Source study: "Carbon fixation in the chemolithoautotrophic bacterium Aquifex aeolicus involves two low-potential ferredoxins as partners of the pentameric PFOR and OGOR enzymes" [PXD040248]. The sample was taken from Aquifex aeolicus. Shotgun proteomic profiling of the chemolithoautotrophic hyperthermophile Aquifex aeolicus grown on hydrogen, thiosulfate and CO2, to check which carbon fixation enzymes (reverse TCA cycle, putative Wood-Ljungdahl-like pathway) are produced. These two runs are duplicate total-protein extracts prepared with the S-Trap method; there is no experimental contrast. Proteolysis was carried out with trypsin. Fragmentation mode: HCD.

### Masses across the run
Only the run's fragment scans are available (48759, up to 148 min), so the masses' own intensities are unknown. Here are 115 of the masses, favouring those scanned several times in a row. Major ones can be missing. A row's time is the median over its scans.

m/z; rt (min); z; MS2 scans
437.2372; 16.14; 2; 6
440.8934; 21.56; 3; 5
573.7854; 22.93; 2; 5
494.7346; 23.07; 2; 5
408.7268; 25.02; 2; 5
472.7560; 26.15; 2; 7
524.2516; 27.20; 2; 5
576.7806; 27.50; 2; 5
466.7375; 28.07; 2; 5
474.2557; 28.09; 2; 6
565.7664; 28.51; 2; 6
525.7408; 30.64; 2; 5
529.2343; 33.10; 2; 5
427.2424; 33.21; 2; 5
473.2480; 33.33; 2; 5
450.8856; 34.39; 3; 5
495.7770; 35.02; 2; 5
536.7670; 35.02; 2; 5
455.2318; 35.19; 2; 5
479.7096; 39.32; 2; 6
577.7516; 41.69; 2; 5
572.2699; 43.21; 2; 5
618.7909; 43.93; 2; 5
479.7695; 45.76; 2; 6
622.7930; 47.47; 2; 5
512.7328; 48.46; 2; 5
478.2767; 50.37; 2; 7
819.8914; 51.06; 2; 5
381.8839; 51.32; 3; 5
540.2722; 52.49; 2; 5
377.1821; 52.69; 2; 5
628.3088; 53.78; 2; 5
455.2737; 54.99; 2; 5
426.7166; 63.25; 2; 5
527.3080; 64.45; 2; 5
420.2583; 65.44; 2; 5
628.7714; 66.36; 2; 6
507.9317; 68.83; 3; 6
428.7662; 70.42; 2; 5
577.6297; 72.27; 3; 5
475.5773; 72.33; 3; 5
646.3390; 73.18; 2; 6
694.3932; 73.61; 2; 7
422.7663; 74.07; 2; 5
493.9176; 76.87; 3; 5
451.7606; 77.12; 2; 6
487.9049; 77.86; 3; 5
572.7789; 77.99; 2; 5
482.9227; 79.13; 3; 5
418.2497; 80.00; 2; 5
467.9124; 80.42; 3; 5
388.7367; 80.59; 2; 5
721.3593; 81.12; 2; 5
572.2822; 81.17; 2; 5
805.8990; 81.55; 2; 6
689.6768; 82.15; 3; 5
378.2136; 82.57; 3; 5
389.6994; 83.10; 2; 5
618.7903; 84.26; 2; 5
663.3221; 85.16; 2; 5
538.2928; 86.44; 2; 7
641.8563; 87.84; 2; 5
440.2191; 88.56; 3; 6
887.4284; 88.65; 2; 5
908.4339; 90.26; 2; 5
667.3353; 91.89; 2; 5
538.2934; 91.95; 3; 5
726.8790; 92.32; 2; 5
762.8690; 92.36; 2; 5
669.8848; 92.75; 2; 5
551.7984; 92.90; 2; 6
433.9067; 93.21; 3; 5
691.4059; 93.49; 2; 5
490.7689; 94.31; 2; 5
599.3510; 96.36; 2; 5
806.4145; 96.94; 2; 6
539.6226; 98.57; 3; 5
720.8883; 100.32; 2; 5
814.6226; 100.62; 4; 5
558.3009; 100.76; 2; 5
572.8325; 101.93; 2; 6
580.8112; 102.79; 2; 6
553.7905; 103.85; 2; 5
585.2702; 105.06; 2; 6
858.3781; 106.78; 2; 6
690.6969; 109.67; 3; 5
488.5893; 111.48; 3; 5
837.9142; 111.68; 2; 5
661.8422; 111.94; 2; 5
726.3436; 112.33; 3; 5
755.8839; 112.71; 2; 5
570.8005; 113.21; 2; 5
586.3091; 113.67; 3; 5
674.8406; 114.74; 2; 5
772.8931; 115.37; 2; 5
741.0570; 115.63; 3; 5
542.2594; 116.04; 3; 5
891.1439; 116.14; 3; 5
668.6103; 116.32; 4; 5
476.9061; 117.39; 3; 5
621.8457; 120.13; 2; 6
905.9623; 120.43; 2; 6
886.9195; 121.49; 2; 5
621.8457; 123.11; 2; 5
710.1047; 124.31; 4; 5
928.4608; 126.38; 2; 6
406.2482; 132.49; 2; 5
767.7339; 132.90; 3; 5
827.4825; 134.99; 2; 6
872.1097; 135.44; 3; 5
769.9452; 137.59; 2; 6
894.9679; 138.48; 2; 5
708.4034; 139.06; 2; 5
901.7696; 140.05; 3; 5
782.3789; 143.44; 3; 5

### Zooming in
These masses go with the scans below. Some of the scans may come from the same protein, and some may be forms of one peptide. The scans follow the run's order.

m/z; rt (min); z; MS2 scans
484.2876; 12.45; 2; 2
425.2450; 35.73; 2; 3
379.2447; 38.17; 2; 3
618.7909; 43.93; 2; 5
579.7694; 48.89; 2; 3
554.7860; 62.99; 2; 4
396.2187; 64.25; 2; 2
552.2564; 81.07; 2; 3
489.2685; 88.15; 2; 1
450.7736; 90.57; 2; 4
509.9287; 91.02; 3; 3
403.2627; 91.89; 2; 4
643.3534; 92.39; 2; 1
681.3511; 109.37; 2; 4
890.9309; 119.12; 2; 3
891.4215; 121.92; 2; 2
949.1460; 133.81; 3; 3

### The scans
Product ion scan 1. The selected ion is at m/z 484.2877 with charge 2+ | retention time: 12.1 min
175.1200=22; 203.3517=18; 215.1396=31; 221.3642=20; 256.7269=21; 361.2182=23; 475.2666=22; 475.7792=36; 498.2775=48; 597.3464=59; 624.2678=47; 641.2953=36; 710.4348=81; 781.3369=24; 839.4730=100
Possible identities:
  KEIVHSVR: 99%
Source protein: Aspartate--tRNA(Asp/Asn) ligase (aspS, O67589)
Annotated peaks: 839.4730 y7; 710.4348 y6; 597.3464 y5; 498.2775 y4; 475.7792 precursor-NH3++; 361.2182 y3; 175.1200 y1

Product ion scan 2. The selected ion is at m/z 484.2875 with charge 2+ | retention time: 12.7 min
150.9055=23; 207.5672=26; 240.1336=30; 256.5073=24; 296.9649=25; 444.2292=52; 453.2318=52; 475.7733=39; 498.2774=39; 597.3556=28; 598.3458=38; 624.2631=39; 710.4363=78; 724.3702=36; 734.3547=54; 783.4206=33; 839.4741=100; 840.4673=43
Same precursor as scan 1. Recurring here: that scan's y4, y5, y6 and y7.
Possible identities:
  KEIVHSVR: 99%
Source protein: Aspartate--tRNA(Asp/Asn) ligase (aspS, O67589)
Annotated peaks: 839.4741 y7; 710.4363 y6; 475.7733 precursor-NH3++; 498.2774 y4; 240.1336 b2-H2O; 597.3556 y5

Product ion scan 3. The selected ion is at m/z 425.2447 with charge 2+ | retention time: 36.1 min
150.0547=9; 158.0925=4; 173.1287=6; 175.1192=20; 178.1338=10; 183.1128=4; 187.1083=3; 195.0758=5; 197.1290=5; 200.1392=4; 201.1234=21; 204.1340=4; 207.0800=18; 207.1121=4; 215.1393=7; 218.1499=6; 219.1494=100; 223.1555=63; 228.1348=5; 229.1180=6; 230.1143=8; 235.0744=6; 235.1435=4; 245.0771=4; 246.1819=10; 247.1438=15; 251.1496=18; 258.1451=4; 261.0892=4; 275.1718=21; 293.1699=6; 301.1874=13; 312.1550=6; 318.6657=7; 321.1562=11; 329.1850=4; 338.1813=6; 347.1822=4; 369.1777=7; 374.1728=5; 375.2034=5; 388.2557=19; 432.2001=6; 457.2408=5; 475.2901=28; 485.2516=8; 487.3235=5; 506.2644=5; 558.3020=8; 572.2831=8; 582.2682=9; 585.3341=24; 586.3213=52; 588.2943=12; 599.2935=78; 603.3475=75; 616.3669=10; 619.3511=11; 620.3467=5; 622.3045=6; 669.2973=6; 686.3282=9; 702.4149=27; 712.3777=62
Possible identities:
  FVQSLGAK: 99%
Source protein: Aspartate--tRNA(Asp/Asn) ligase (aspS, O67589)
Annotated peaks: 219.1494 a2; 603.3475 y6; 586.3213 y6-NH3; 475.2901 y5; 702.4149 y7; 585.3341 y6-H2O; 201.1234 y2-NH3; 275.1718 y3; 388.2557 y4; 247.1438 b2; 218.1499 y2; 293.1699 y6-H2O++; 375.2034 b3; 228.1348 int VQ; 329.1850 int QSL; 200.1392 y2-H2O; 258.1451 y3-NH3

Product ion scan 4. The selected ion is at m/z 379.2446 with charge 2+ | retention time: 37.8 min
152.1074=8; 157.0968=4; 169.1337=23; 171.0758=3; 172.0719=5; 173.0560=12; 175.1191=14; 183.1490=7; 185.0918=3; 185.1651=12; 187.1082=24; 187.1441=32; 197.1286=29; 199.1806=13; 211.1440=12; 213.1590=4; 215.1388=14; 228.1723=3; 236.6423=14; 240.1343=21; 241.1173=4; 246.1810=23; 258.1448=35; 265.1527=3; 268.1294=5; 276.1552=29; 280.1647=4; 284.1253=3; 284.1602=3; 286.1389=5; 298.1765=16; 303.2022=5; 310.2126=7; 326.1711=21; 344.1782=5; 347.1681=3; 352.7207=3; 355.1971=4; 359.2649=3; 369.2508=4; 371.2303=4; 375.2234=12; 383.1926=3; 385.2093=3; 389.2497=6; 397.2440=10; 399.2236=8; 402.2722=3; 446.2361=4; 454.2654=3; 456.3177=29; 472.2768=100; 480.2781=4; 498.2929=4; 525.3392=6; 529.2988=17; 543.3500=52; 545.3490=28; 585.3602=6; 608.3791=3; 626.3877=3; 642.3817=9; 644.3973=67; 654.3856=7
Possible identities:
  LTSPIVK: 99%
Source protein: Aspartate--tRNA(Asp/Asn) ligase (aspS, O67589)
Annotated peaks: 644.3973 y6; 543.3500 y5; 187.1441 a2; 197.1286 b2-H2O; 456.3177 y4; 246.1810 y2; 298.1765 int SPI; 215.1388 b2; 397.2440 int SPIV; 399.2236 b4; 310.2126 int PIV; 525.3392 y5-H2O; 286.1389 int TSP; 268.1294 int TSP-H2O; 280.1647 int SPI-H2O; 371.2303 a4; 359.2649 y3; 228.1723 y2-H2O; 284.1602 b3-H2O; 626.3877 y6-H2O

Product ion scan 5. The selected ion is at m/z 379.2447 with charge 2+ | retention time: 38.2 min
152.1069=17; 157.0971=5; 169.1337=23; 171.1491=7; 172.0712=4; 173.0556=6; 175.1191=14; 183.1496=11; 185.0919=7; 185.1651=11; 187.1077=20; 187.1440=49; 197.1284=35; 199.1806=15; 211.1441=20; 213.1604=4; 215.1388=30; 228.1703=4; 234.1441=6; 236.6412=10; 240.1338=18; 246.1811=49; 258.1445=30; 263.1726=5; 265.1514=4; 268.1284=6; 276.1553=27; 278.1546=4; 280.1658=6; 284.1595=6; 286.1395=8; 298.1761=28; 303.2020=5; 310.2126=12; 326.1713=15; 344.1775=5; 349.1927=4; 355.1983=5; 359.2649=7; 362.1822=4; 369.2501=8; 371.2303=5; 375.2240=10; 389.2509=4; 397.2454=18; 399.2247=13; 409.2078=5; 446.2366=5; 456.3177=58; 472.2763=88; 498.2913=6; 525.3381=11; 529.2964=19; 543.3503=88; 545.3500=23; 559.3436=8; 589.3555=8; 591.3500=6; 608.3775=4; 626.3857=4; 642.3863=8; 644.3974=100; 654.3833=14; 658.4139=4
Same precursor as scan 4 and at about the same time. Recurring here: scan 4's b2, b4, y2, y3, y4, y5 and y6.
Possible identities:
  LTSPIVK: 99%
Source protein: Aspartate--tRNA(Asp/Asn) ligase (aspS, O67589)
Annotated peaks: 644.3974 y6; 543.3503 y5; 456.3177 y4; 187.1440 a2; 246.1811 y2; 197.1284 b2-H2O; 215.1388 b2; 298.1761 int SPI; 211.1441 int PI; 397.2454 int SPIV; 399.2247 b4; 310.2126 int PIV; 183.1496 int PI-CO; 185.1651 int IV-CO; 525.3381 y5-H2O; 286.1395 int TSP; 359.2649 y3; 185.0919 int SP; 268.1284 int TSP-H2O; 280.1658 int SPI-H2O; 284.1595 b3-H2O; 157.0971 int SP-CO; 263.1726 y5-H2O++; 371.2303 a4; 626.3857 y6-H2O; 228.1703 y2-H2O; 213.1604 int IV

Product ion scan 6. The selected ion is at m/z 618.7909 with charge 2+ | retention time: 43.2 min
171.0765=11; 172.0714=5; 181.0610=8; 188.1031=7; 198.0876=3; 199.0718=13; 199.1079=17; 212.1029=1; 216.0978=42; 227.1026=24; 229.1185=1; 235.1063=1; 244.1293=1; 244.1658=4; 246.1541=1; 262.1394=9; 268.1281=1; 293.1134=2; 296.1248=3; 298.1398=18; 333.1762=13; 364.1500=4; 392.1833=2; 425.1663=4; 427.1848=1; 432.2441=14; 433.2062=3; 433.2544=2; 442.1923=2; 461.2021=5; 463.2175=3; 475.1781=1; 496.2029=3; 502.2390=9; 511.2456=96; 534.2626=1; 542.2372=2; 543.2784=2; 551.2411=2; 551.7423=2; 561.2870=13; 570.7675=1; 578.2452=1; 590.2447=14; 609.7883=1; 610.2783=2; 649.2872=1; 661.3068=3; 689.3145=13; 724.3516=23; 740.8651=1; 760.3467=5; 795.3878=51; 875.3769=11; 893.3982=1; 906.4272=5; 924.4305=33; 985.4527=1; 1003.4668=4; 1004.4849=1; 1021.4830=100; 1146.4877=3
Possible identities:
  TNPEAYEVADK: 99%
Source protein: Aspartate--tRNA(Asp/Asn) ligase (aspS, O67589)
Annotated peaks: 1021.4830 y9; 511.2456 y9++; 795.3878 y7; 216.0978 b2; 924.4305 y8; 227.1026 int PE; 724.3516 y6; 298.1398 int PEA; 199.1079 int PE-CO; 432.2441 y4; 590.2447 int PEAYE; 689.3145 int PEAYEV; 199.0718 b2-NH3; 333.1762 y3; 561.2870 y5; 262.1394 y2; 502.2390 y9-H2O++; 188.1031 a2; 461.2021 int PEAY; 906.4272 y8-H2O; 425.1663 b4-NH3; 364.1500 int EAY; 1003.4668 y9-H2O; 198.0876 b2-H2O; 463.2175 int AYEV; 296.1248 b3-NH3; 496.2029 b5-NH3; 610.2783 precursor-NH3++; 392.1833 int YEV; 543.2784 y5-H2O; 293.1134 int YE; 442.1923 b4; 609.7883 precursor-H2O++; 244.1293 y2-H2O; 235.1063 int AY; 212.1029 int NP; 229.1185 int EV

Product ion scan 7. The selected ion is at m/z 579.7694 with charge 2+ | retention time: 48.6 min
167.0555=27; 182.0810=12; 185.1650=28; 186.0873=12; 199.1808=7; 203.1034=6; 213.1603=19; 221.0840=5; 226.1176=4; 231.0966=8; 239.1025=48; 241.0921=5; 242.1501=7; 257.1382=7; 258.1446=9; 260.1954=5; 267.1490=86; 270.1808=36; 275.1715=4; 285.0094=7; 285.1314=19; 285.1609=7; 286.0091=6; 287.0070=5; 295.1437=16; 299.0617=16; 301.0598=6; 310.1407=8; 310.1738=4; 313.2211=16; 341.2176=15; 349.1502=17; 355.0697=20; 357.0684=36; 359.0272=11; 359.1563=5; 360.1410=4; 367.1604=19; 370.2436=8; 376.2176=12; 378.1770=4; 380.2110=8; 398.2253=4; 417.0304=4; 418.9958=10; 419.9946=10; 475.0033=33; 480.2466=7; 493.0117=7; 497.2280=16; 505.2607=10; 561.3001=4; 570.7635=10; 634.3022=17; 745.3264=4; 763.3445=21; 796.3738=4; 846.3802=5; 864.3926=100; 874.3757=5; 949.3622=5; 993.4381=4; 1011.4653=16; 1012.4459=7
Possible identities:
  FFTEEETQK: 99%
Source protein: Aspartate--tRNA(Asp/Asn) ligase (aspS, O67589)
Annotated peaks: 864.3926 y7; 267.1490 a2; 763.3445 y6; 634.3022 y5; 295.1437 b2; 497.2280 y8-H2O++; 1011.4653 y8; 376.2176 y3; 505.2607 y4; 570.7635 precursor-H2O++; 258.1446 y2-NH3; 846.3802 y7-H2O; 359.1563 int ETQ; 378.1770 b3-H2O; 275.1715 y2; 360.1410 int TEE

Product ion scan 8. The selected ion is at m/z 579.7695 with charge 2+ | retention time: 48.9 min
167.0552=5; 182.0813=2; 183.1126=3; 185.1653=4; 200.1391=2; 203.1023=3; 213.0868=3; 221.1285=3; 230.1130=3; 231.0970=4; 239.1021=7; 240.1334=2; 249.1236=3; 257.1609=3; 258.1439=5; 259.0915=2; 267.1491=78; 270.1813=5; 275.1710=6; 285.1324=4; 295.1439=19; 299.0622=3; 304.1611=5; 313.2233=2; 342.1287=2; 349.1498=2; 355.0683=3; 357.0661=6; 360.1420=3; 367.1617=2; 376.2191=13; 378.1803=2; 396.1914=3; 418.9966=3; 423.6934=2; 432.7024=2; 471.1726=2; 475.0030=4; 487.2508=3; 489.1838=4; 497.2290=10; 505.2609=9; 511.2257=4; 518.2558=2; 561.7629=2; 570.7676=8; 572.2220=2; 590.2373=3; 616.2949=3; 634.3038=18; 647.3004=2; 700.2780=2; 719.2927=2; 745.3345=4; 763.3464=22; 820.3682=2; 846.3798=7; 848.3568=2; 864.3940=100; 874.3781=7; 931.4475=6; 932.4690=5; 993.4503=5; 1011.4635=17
Same precursor as scan 7 and at about the same time. Shared peaks include that scan's b2, y2, y3, y4, y5, y6, y7 and y8.
Possible identities:
  FFTEEETQK: 99%
Source protein: Aspartate--tRNA(Asp/Asn) ligase (aspS, O67589)
Annotated peaks: 864.3940 y7; 267.1491 a2; 763.3464 y6; 295.1439 b2; 634.3038 y5; 1011.4635 y8; 376.2191 y3; 497.2290 y8-H2O++; 505.2609 y4; 570.7676 precursor-H2O++; 846.3798 y7-H2O; 275.1710 y2; 993.4503 y8-H2O; 258.1439 y2-NH3; 745.3345 y6-H2O; 231.0970 int TE; 489.1838 int TEEE; 616.2949 y5-H2O; 203.1023 int TE-CO; 257.1609 y2-H2O; 249.1236 int FT; 396.1914 b3; 230.1130 int TQ; 360.1420 int TEE; 221.1285 int FT-CO; 213.0868 int TE-H2O; 487.2508 y4-H2O; 378.1803 b3-H2O; 423.6934 y7-H2O++; 259.0915 int EE; 342.1287 int TEE-H2O; 432.7024 y7++

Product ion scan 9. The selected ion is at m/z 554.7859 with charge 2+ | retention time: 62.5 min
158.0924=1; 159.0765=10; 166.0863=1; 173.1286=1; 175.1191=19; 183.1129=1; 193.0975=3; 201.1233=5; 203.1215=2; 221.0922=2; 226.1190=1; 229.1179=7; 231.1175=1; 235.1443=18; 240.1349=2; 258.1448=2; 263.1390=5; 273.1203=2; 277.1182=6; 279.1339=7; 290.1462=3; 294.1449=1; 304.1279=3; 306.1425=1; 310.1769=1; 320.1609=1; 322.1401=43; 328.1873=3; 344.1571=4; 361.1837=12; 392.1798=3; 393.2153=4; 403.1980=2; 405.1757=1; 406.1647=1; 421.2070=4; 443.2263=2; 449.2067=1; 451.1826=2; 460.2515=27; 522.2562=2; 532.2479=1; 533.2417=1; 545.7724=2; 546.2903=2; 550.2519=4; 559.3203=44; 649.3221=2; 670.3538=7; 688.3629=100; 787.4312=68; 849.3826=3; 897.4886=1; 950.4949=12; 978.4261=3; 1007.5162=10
Possible identities:
  TGYVEVVADR: 99%
Source protein: Aspartate--tRNA(Asp/Asn) ligase (aspS, O67589)
Annotated peaks: 688.3629 y6; 787.4312 y7; 559.3203 y5; 322.1401 b3; 460.2515 y4; 175.1191 y1; 235.1443 int YV-CO; 361.1837 y3; 950.4949 y8; 159.0765 b2; 1007.5162 y9; 670.3538 y6-H2O; 229.1179 int VE; 201.1233 int VE-CO; 263.1390 int YV; 421.2070 b4; 393.2153 a4; 550.2519 b5; 344.1571 y3-NH3; 290.1462 y2; 392.1798 int YVE; 304.1279 b3-H2O; 193.0975 int GY-CO; 328.1873 int VEV; 221.0922 int GY; 273.1203 y2-NH3; 522.2562 a5; 443.2263 y4-NH3; 403.1980 b4-H2O; 649.3221 b6; 294.1449 a3; 320.1609 int GYV; 310.1769 int VEV-H2O; 449.2067 int GYVE; 158.0924 y1-NH3

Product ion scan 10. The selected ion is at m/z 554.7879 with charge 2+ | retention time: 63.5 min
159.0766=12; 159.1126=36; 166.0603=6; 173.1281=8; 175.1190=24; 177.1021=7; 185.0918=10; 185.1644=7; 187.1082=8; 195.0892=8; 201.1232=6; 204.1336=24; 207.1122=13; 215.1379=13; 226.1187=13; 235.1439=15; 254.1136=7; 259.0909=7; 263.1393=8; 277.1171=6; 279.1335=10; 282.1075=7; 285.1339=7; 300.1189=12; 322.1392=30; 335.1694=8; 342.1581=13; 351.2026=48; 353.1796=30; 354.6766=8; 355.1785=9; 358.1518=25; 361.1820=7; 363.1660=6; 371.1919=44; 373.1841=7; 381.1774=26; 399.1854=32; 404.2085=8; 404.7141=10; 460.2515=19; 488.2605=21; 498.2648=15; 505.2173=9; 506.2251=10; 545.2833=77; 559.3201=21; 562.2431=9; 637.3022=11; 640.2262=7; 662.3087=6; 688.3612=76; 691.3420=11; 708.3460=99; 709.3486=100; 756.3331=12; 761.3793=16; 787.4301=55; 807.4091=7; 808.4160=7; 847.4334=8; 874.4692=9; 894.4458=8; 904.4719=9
Same precursor as scan 9. The peaks in common include that scan's b2, b3, y1, y3, y4, y5, y6 and y7.
Possible identities:
  TGYVEVVADR: 99%
Source protein: Aspartate--tRNA(Asp/Asn) ligase (aspS, O67589)
Annotated peaks: 688.3612 y6; 787.4301 y7; 322.1392 b3; 175.1190 y1; 559.3201 y5; 460.2515 y4; 159.0766 b2; 361.1820 y3

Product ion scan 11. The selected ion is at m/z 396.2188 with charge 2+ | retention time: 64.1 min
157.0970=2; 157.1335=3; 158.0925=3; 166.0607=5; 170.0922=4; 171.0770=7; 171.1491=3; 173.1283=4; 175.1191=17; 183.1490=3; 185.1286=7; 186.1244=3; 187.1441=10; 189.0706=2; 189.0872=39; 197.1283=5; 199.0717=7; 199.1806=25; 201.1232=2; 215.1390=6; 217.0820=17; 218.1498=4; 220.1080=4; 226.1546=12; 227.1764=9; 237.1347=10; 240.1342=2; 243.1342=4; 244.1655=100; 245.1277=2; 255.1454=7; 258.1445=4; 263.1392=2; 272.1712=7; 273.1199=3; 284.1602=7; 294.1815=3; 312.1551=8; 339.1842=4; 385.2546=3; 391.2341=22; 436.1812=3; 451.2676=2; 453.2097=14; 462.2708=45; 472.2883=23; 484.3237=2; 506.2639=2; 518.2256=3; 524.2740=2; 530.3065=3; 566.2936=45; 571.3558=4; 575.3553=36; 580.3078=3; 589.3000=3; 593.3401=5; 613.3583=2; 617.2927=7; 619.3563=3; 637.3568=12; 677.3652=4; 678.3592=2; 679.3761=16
Possible identities:
  DTIAFPK: 99%
Source protein: Aspartate--tRNA(Asp/Asn) ligase (aspS, O67589)
Annotated peaks: 244.1655 y2; 462.2708 y4; 189.0872 a2; 575.3553 y5; 391.2341 y3; 217.0820 b2; 226.1546 y2-H2O; 187.1441 int TI-CO; 312.1551 b3-H2O; 199.0717 b2-H2O; 185.1286 int IA; 215.1390 int TI; 197.1283 int TI-H2O; 157.1335 int IA-CO; 245.1277 int FP

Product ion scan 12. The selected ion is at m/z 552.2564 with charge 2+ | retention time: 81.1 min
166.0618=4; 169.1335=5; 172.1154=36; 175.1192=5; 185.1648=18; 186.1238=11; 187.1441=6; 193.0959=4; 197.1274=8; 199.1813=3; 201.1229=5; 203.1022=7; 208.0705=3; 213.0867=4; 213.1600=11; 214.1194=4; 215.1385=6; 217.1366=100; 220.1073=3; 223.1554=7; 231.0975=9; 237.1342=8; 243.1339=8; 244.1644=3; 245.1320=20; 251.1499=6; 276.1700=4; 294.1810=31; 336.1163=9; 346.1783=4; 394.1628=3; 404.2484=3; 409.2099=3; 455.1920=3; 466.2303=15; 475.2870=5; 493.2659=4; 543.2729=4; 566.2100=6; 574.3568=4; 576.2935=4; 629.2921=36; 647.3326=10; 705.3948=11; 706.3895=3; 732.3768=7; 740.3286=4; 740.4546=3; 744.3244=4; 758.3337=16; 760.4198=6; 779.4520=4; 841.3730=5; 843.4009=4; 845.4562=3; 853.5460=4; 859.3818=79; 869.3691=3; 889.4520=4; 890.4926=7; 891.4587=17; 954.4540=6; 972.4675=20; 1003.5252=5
Possible identities:
  MLTEYGDFK: 99%
Source protein: Aspartate--tRNA(Asp/Asn) ligase (aspS, O67589)
Annotated peaks: 217.1366 a2; 859.3818 y7; 629.2921 y5; 294.1810 y2; 972.4675 y8; 245.1320 b2; 758.3337 y6; 466.2303 y4; 231.0975 int TE; 336.1163 int YGD; 197.1274 int LT-H2O; 203.1022 int TE-CO; 187.1441 int LT-CO; 954.4540 y8-H2O; 215.1385 int LT; 841.3730 y7-H2O; 740.3286 y6-H2O; 346.1783 b3; 213.0867 int TE-H2O; 276.1700 y2-H2O; 409.2099 y3; 394.1628 int TEY

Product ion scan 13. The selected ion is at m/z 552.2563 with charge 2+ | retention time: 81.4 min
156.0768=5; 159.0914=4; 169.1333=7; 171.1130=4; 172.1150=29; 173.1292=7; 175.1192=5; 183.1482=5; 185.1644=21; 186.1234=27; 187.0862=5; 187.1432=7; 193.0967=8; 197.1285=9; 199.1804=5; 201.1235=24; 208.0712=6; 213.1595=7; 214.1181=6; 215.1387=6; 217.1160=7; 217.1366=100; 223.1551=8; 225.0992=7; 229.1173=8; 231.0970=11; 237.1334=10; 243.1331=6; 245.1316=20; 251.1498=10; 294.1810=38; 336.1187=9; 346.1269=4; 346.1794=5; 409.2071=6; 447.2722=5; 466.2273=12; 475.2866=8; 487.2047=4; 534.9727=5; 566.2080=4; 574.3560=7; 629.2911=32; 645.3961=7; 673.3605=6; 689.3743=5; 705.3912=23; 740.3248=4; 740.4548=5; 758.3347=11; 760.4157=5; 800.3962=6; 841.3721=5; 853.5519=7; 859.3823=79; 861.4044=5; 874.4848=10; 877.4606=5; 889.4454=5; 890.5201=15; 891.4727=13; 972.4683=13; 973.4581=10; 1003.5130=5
Same precursor as scan 12 and at about the same time. Recurring here: scan 12's b3, y2, y3, y4, y5, y6, y7 and y8.
Possible identities:
  MLTEYGDFK: 99%
Source protein: Aspartate--tRNA(Asp/Asn) ligase (aspS, O67589)
Annotated peaks: 217.1366 a2; 859.3823 y7; 294.1810 y2; 629.2911 y5; 245.1316 b2; 972.4683 y8; 466.2273 y4; 758.3347 y6; 231.0970 int TE; 336.1187 int YGD; 197.1285 int LT-H2O; 187.1432 int LT-CO; 215.1387 int LT; 409.2071 y3; 346.1794 b3; 841.3721 y7-H2O; 740.3248 y6-H2O

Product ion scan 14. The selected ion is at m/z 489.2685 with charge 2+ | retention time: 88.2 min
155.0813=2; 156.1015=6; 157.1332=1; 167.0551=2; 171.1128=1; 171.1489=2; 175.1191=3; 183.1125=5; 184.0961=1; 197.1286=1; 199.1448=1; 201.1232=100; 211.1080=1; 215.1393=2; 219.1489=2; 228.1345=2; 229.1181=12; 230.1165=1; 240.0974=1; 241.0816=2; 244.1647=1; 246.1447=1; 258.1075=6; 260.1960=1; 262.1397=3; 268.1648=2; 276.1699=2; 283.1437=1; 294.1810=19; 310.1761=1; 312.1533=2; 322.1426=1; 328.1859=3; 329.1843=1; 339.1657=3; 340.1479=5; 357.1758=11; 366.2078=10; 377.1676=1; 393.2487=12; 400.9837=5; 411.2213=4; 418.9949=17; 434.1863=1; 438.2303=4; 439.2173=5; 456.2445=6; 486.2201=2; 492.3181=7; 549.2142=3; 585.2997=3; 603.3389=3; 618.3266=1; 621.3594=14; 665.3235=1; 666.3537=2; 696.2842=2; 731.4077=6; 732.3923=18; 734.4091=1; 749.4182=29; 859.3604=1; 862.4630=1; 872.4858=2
Possible identities:
  DIQEVVFK: 99%
Source protein: Aspartate--tRNA(Asp/Asn) ligase (aspS, O67589)
Annotated peaks: 201.1232 a2; 749.4182 y6; 294.1810 y2; 732.3923 y6-NH3; 621.3594 y5; 393.2487 y3; 229.1181 b2; 357.1758 b3; 366.2078 y6-H2O++; 492.3181 y4; 731.4077 y6-H2O; 456.2445 int QEVV; 258.1075 int QE; 340.1479 b3-NH3; 339.1657 b3-H2O; 328.1859 int EVV; 171.1489 int VV-CO; 276.1699 y2-H2O; 486.2201 b4; 211.1080 b2-H2O; 240.0974 int QE-H2O; 310.1761 int EVV-H2O; 199.1448 int VV; 329.1843 a3

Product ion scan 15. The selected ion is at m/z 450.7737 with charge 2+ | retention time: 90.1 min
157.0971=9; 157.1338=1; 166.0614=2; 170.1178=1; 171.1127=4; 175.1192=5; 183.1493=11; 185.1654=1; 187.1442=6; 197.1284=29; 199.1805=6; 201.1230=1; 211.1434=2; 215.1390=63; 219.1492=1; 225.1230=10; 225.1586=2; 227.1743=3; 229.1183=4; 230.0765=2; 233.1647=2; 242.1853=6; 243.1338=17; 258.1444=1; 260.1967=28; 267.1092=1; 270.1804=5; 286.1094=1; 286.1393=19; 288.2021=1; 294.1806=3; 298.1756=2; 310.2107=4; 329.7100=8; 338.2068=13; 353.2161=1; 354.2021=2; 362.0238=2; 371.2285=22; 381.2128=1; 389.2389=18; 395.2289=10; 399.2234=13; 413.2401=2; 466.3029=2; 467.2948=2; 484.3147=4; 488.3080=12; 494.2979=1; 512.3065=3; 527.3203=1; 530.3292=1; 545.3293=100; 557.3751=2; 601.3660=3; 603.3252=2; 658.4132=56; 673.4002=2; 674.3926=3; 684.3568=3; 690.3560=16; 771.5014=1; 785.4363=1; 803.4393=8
Possible identities:
  ELLGVELK: 99%
Source protein: Aspartate--tRNA(Asp/Asn) ligase (aspS, O67589)
Annotated peaks: 545.3293 y5; 215.1390 a2; 658.4132 y6; 260.1967 y2; 371.2285 y3-H2O; 286.1393 int GVE; 389.2389 y3; 243.1338 b2; 338.2068 b3-H2O; 399.2234 int LGVE; 488.3080 y4; 225.1230 b2-H2O; 395.2289 b4-H2O; 157.0971 int GV; 329.7100 y6++; 199.1805 int LL-CO; 242.1853 y2-H2O; 270.1804 int LGV; 171.1127 int LG; 229.1183 int VE; 484.3147 a5; 227.1743 int LL; 512.3065 b5; 413.2401 b4; 201.1230 int VE-CO; 494.2979 b5-H2O; 771.5014 y7; 527.3203 y5-H2O

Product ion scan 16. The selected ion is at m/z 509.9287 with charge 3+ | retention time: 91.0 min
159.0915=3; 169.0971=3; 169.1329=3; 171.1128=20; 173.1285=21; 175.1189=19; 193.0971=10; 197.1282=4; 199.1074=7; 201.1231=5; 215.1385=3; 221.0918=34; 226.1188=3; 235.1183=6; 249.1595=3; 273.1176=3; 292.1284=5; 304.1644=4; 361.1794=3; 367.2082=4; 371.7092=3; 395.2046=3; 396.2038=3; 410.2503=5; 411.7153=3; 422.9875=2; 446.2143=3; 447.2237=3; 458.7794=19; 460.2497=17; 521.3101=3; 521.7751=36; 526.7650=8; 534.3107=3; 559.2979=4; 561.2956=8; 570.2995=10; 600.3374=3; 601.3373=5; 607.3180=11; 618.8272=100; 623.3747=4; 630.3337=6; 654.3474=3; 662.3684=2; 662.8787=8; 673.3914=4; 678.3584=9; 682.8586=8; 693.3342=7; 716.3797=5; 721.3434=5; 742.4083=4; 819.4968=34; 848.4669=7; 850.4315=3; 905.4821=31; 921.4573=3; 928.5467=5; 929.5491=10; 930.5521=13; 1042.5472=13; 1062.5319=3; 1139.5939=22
Possible identities:
  YGAPPHGGLAFGLDR: 99%
Source protein: Aspartate--tRNA(Asp/Asn) ligase (aspS, O67589)
Annotated peaks: 618.8272 y12++; 521.7751 y10++; 221.0918 b2; 905.4821 y9; 1139.5939 y11; 171.1128 int GL; 175.1189 y1; 460.2497 y4; 1042.5472 y10; 607.3180 y5; 570.2995 y11++; 193.0971 a2; 678.3584 y6; 682.8586 y14++; 561.2956 y11-H2O++; 848.4669 y8; 235.1183 int PH; 292.1284 b3; 304.1644 y5++; 559.2979 int PPHGGL; 169.0971 int AP; 654.3474 y13++; 850.4315 b9; 226.1188 int GAP; 921.4573 b10; 273.1176 y2-NH3; 446.2143 int PPHGG

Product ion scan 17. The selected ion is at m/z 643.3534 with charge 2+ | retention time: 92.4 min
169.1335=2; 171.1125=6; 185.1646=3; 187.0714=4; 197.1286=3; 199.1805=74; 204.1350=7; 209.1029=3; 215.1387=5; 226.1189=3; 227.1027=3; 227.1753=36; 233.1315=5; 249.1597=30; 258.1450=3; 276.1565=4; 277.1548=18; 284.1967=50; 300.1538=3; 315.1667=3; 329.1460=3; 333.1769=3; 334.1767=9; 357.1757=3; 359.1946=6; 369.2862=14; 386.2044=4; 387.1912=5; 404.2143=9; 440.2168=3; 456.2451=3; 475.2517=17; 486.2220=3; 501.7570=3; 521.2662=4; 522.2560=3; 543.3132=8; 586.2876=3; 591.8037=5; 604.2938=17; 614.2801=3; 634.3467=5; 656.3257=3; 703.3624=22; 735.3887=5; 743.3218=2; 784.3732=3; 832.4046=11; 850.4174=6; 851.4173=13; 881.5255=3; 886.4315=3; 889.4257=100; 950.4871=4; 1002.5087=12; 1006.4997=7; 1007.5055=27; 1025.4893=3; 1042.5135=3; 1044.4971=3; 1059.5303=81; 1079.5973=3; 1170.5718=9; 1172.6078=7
Possible identities:
  LLGIGEVEAQEK: 99%
Source protein: Aspartate--tRNA(Asp/Asn) ligase (aspS, O67589)
Annotated peaks: 889.4257 y8; 1059.5303 y10; 199.1805 a2; 284.1967 b3; 227.1753 b2; 703.3624 y6; 604.2938 y5; 475.2517 y4; 1002.5087 y9; 832.4046 y7; 404.2143 y3; 1172.6078 y11; 171.1125 int LG; 634.3467 precursor-H2O++; 387.1912 y3-NH3; 276.1565 y2; 521.2662 y10-H2O++; 187.0714 int GE; 386.2044 y3-H2O; 1042.5135 y10-NH3; 586.2876 y5-H2O; 329.1460 int EAQ; 258.1450 y2-H2O; 357.1757 int GIGE; 300.1538 int IGE; 501.7570 y9++
Likely co-fragmented peptide: IYGVDTSTLEGK (2+, m/z 641.83): 204.1350 y2; 277.1548 b2; 333.1769 y3; 334.1767 b3; 735.3887 y7; 850.4174 y8; 950.4871 b9; 1006.4997 y10

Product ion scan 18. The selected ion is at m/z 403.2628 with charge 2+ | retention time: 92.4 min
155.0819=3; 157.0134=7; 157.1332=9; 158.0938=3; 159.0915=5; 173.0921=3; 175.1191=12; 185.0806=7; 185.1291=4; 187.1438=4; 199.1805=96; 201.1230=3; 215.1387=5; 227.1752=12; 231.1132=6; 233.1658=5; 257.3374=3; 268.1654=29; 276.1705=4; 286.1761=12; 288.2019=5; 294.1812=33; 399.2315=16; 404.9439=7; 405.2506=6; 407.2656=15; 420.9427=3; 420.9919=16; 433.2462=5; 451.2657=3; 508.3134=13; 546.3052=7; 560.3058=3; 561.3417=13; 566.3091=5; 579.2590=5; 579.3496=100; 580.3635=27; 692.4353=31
Possible identities:
  LIATLFK: 99%
Source protein: Aspartate--tRNA(Asp/Asn) ligase (aspS, O67589)
Annotated peaks: 579.3496 y5; 199.1805 a2; 294.1812 y2; 692.4353 y6; 268.1654 int IAT-H2O; 407.2656 y3; 508.3134 y4; 561.3417 y5-H2O; 227.1752 b2; 286.1761 int IAT; 157.1332 int IA-CO; 215.1387 int TL; 433.2462 int ATLF; 185.1291 int IA; 276.1705 y2-H2O; 187.1438 int TL-CO; 173.0921 int AT; 155.0819 int AT-H2O

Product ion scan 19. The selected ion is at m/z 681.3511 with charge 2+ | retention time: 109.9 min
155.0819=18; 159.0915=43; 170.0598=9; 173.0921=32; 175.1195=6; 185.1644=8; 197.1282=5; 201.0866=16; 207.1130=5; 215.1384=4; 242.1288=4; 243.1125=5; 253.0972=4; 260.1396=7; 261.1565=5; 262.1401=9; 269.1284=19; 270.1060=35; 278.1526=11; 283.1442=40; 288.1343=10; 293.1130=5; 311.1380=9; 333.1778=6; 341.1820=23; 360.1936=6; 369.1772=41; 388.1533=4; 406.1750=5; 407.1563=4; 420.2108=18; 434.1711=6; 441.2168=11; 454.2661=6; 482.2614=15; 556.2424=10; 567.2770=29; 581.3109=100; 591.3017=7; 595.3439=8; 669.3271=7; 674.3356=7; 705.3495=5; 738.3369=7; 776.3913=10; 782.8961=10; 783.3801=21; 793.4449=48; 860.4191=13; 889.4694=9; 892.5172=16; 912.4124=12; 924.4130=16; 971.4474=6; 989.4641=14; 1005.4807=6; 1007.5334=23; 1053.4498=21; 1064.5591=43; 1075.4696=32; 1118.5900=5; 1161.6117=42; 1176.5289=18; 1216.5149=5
Possible identities:
  AEPGDVILFSADK: 99%
Source protein: Aspartate--tRNA(Asp/Asn) ligase (aspS, O67589)
Annotated peaks: 581.3109 y11++; 793.4449 y7; 1064.5591 y10; 1161.6117 y11; 369.1772 int PGDV; 270.1060 int PGD; 173.0921 a2; 567.2770 y5; 1007.5334 y9; 420.2108 y4; 892.5172 y8; 201.0866 b2; 482.2614 int PGDVI; 262.1401 y2; 595.3439 int PGDVIL; 333.1778 y3
Likely co-fragmented peptide: FYEWM[+15.9949]TDEVK (2+, m/z 682.30): 311.1380 b2; 591.3017 y5; 738.3369 y6; 924.4130 y7; 1053.4498 y8; 1216.5149 y9

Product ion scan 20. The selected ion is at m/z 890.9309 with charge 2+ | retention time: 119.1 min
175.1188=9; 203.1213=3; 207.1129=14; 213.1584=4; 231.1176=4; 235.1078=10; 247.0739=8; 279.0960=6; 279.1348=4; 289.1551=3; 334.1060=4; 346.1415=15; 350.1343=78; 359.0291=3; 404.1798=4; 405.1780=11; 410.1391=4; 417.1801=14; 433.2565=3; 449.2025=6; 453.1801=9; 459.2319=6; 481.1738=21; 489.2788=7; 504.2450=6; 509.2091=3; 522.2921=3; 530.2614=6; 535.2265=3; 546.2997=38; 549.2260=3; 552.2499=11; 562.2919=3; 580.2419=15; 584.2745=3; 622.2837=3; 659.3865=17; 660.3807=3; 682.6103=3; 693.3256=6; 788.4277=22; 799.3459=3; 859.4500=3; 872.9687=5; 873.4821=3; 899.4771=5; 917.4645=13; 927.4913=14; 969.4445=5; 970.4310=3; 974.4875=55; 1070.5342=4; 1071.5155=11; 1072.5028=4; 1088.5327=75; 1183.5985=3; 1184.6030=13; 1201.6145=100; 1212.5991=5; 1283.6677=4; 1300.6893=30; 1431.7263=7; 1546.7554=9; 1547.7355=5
Possible identities:
  AYDMVLNGEEIGGGSIR: 99%
Source protein: Aspartate--tRNA(Asp/Asn) ligase (aspS, O67589)
Annotated peaks: 1201.6145 y12; 350.1343 b3; 1088.5327 y11; 974.4875 y10; 546.2997 y6; 1300.6893 y13; 788.4277 y8; 481.1738 b4; 659.3865 y7; 580.2419 b5; 346.1415 int DMV; 207.1129 a2; 1184.6030 y12-NH3; 917.4645 y9; 552.2499 a5; 1071.5155 y11-NH3; 235.1078 b2; 1546.7554 y15; 175.1188 y1; 453.1801 a4; 247.0739 int DM; 489.2788 y5; 1431.7263 y14; 693.3256 b6; 279.0960 int YD; 459.2319 y9++; 231.1176 int MV; 410.1391 int YDM; 213.1584 int VL; 1070.5342 y11-H2O; 1283.6677 y13-NH3; 1183.5985 y12-H2O; 509.2091 int YDMV; 203.1213 int MV-CO

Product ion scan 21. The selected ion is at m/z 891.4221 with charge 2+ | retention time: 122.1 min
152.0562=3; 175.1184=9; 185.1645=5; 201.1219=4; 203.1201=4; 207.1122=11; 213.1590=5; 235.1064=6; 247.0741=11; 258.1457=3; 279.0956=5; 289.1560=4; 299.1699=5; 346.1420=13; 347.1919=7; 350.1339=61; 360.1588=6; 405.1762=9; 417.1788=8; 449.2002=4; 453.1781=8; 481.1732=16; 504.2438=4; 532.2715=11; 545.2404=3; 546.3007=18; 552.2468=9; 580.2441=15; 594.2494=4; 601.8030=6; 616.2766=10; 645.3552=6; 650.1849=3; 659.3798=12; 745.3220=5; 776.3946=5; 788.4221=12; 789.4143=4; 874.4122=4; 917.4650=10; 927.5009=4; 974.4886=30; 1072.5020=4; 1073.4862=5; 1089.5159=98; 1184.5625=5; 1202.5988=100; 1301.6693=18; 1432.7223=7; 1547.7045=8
Relative to scan 20, this peptide measures about 0.98 Da heavier. The peaks in common include that scan's b4, b5, y1, y6, y7, y8, y9 and y10. Shifted by that mass: that scan's y11 to 1089.5159, y12 to 1202.5988, y13 to 1301.6693, y14 to 1432.7223.
Possible identities:
  AYDMVLN[+0.9840]GEEIGGGSIR: 99%
Source protein: Aspartate--tRNA(Asp/Asn) ligase (aspS, O67589)
Annotated peaks: 1202.5988 y12; 1089.5159 y11; 350.1339 b3; 974.4886 y10; 1301.6693 y13; 546.3007 y6; 481.1732 b4; 580.2441 b5; 346.1420 int DMV; 788.4221 y8; 659.3798 y7; 247.0741 int DM; 207.1122 a2; 917.4650 y9; 552.2468 a5; 175.1184 y1; 453.1781 a4; 1432.7223 y14; 235.1064 b2; 601.8030 y12++; 185.1645 int VL-CO; 213.1590 int VL; 279.0956 int YD; 1072.5020 y11-NH3; 201.1219 int SI; 258.1457 int GSI

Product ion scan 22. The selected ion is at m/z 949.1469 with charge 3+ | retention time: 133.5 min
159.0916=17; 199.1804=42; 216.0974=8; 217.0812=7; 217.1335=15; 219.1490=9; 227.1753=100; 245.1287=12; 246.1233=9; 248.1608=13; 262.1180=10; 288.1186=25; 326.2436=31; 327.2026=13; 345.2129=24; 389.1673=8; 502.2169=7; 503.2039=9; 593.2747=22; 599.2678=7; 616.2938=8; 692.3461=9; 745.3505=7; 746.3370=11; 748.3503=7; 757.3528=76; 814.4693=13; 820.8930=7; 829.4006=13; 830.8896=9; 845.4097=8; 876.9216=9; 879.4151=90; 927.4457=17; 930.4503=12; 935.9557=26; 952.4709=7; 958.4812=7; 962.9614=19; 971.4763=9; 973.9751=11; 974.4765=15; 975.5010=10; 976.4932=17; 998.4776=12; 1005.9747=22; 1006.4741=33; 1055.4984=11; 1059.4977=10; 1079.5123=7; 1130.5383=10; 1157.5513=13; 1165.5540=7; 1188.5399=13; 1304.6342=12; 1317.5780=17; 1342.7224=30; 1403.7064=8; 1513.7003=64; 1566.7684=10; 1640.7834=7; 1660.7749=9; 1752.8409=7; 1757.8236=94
Possible identities:
  ILVFNTSEALPFPVEEETHVSEETK: 99%
Source protein: Aspartate--tRNA(Asp/Asn) ligase (aspS, O67589)
Annotated peaks: 227.1753 b2; 1757.8236 y15; 879.4151 y15++; 757.3528 y13++; 1513.7003 y13; 199.1804 a2; 326.2436 b3; 935.9557 y16++; 288.1186 int SEA; 593.2747 y5; 962.9614 y17-NH3++; 927.4457 y16-NH3++; 1317.5780 y11; 217.1335 int PF-CO; 1188.5399 y10; 248.1608 y2; 829.4006 y7; 245.1287 int PF; 930.4503 y8; 262.1180 int FN; 1059.4977 y9; 830.8896 y14++; 692.3461 y6; 971.4763 y17++; 1660.7749 y14; 216.0974 int NT; 389.1673 int TSEA; 1079.5123 y19++; 748.3503 y13-H2O++; 958.4812 b9-NH3; 217.0812 int SE

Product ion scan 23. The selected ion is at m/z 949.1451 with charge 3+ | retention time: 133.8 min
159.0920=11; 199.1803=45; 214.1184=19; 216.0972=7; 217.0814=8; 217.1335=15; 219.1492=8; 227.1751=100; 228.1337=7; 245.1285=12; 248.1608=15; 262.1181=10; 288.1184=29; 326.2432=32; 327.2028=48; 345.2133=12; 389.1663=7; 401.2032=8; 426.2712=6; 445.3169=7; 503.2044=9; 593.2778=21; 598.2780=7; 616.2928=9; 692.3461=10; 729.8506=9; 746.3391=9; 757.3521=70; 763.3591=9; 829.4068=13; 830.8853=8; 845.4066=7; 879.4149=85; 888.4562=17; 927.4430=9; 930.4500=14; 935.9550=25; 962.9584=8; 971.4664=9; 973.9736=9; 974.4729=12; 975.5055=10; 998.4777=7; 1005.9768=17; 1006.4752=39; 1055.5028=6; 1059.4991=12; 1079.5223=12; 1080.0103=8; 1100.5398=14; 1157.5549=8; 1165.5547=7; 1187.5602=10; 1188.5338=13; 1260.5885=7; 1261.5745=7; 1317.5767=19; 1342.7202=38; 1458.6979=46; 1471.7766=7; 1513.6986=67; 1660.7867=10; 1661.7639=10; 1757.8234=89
The same precursor as scan 22 and at about the same time. Recurring here: scan 22's y13++, y14, y14++, y15, y15++, y16++, y17++ and y19++.
Possible identities:
  ILVFNTSEALPFPVEEETHVSEETK: 99%
Source protein: Aspartate--tRNA(Asp/Asn) ligase (aspS, O67589)
Annotated peaks: 227.1751 b2; 1757.8234 y15; 879.4149 y15++; 757.3521 y13++; 1513.6986 y13; 199.1803 a2; 326.2432 b3; 288.1184 int SEA; 935.9550 y16++; 593.2778 y5; 1317.5767 y11; 217.1335 int PF-CO; 248.1608 y2; 930.4500 y8; 829.4068 y7; 1188.5338 y10; 245.1285 int PF; 1079.5223 y19++; 1059.4991 y9; 975.5055 b9; 262.1181 int FN; 692.3461 y6; 1660.7867 y14; 927.4430 y16-NH3++; 971.4664 y17++; 830.8853 y14++; 962.9584 y17-NH3++; 217.0814 int SE; 401.2032 int SEAL; 216.0972 int NT; 389.1663 int TSEA; 1260.5885 y22++

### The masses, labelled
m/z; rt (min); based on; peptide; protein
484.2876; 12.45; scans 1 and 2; KEIVHSVR; aspS
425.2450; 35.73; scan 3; FVQSLGAK; aspS
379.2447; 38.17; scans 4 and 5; LTSPIVK; aspS
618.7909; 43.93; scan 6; TNPEAYEVADK; aspS
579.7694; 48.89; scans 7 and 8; FFTEEETQK; aspS
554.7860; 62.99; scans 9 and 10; TGYVEVVADR; aspS
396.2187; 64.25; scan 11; DTIAFPK; aspS
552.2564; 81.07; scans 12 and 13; MLTEYGDFK; aspS
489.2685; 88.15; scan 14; DIQEVVFK; aspS
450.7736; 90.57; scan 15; ELLGVELK; aspS
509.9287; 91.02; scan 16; YGAPPHGGLAFGLDR; aspS
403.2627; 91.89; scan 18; LIATLFK; aspS
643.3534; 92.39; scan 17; LLGIGEVEAQEK; aspS
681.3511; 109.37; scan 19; AEPGDVILFSADK; aspS
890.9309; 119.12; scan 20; AYDMVLNGEEIGGGSIR; aspS
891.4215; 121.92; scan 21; AYDMVLN[+0.9840]GEEIGGGSIR; aspS
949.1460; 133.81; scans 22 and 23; ILVFNTSEALPFPVEEETHVSEETK; aspS

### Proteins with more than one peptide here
- Scans 1, 2, 3, 4, 5, 6, 7, 8, 9, 10, 11, 12, 13, 14, 15, 16, 17, 18, 19, 20, 21, 22 and 23: 16 peptides of Aspartate--tRNA(Asp/Asn) ligase (aspS, O67589). These scans cover residues 1-9, 61-71, 98-132, 262-276, 350-357, 369-384, 391-403, 481-488, 491-507, 512-531, 541-555 and 568-574 of its 603 residues.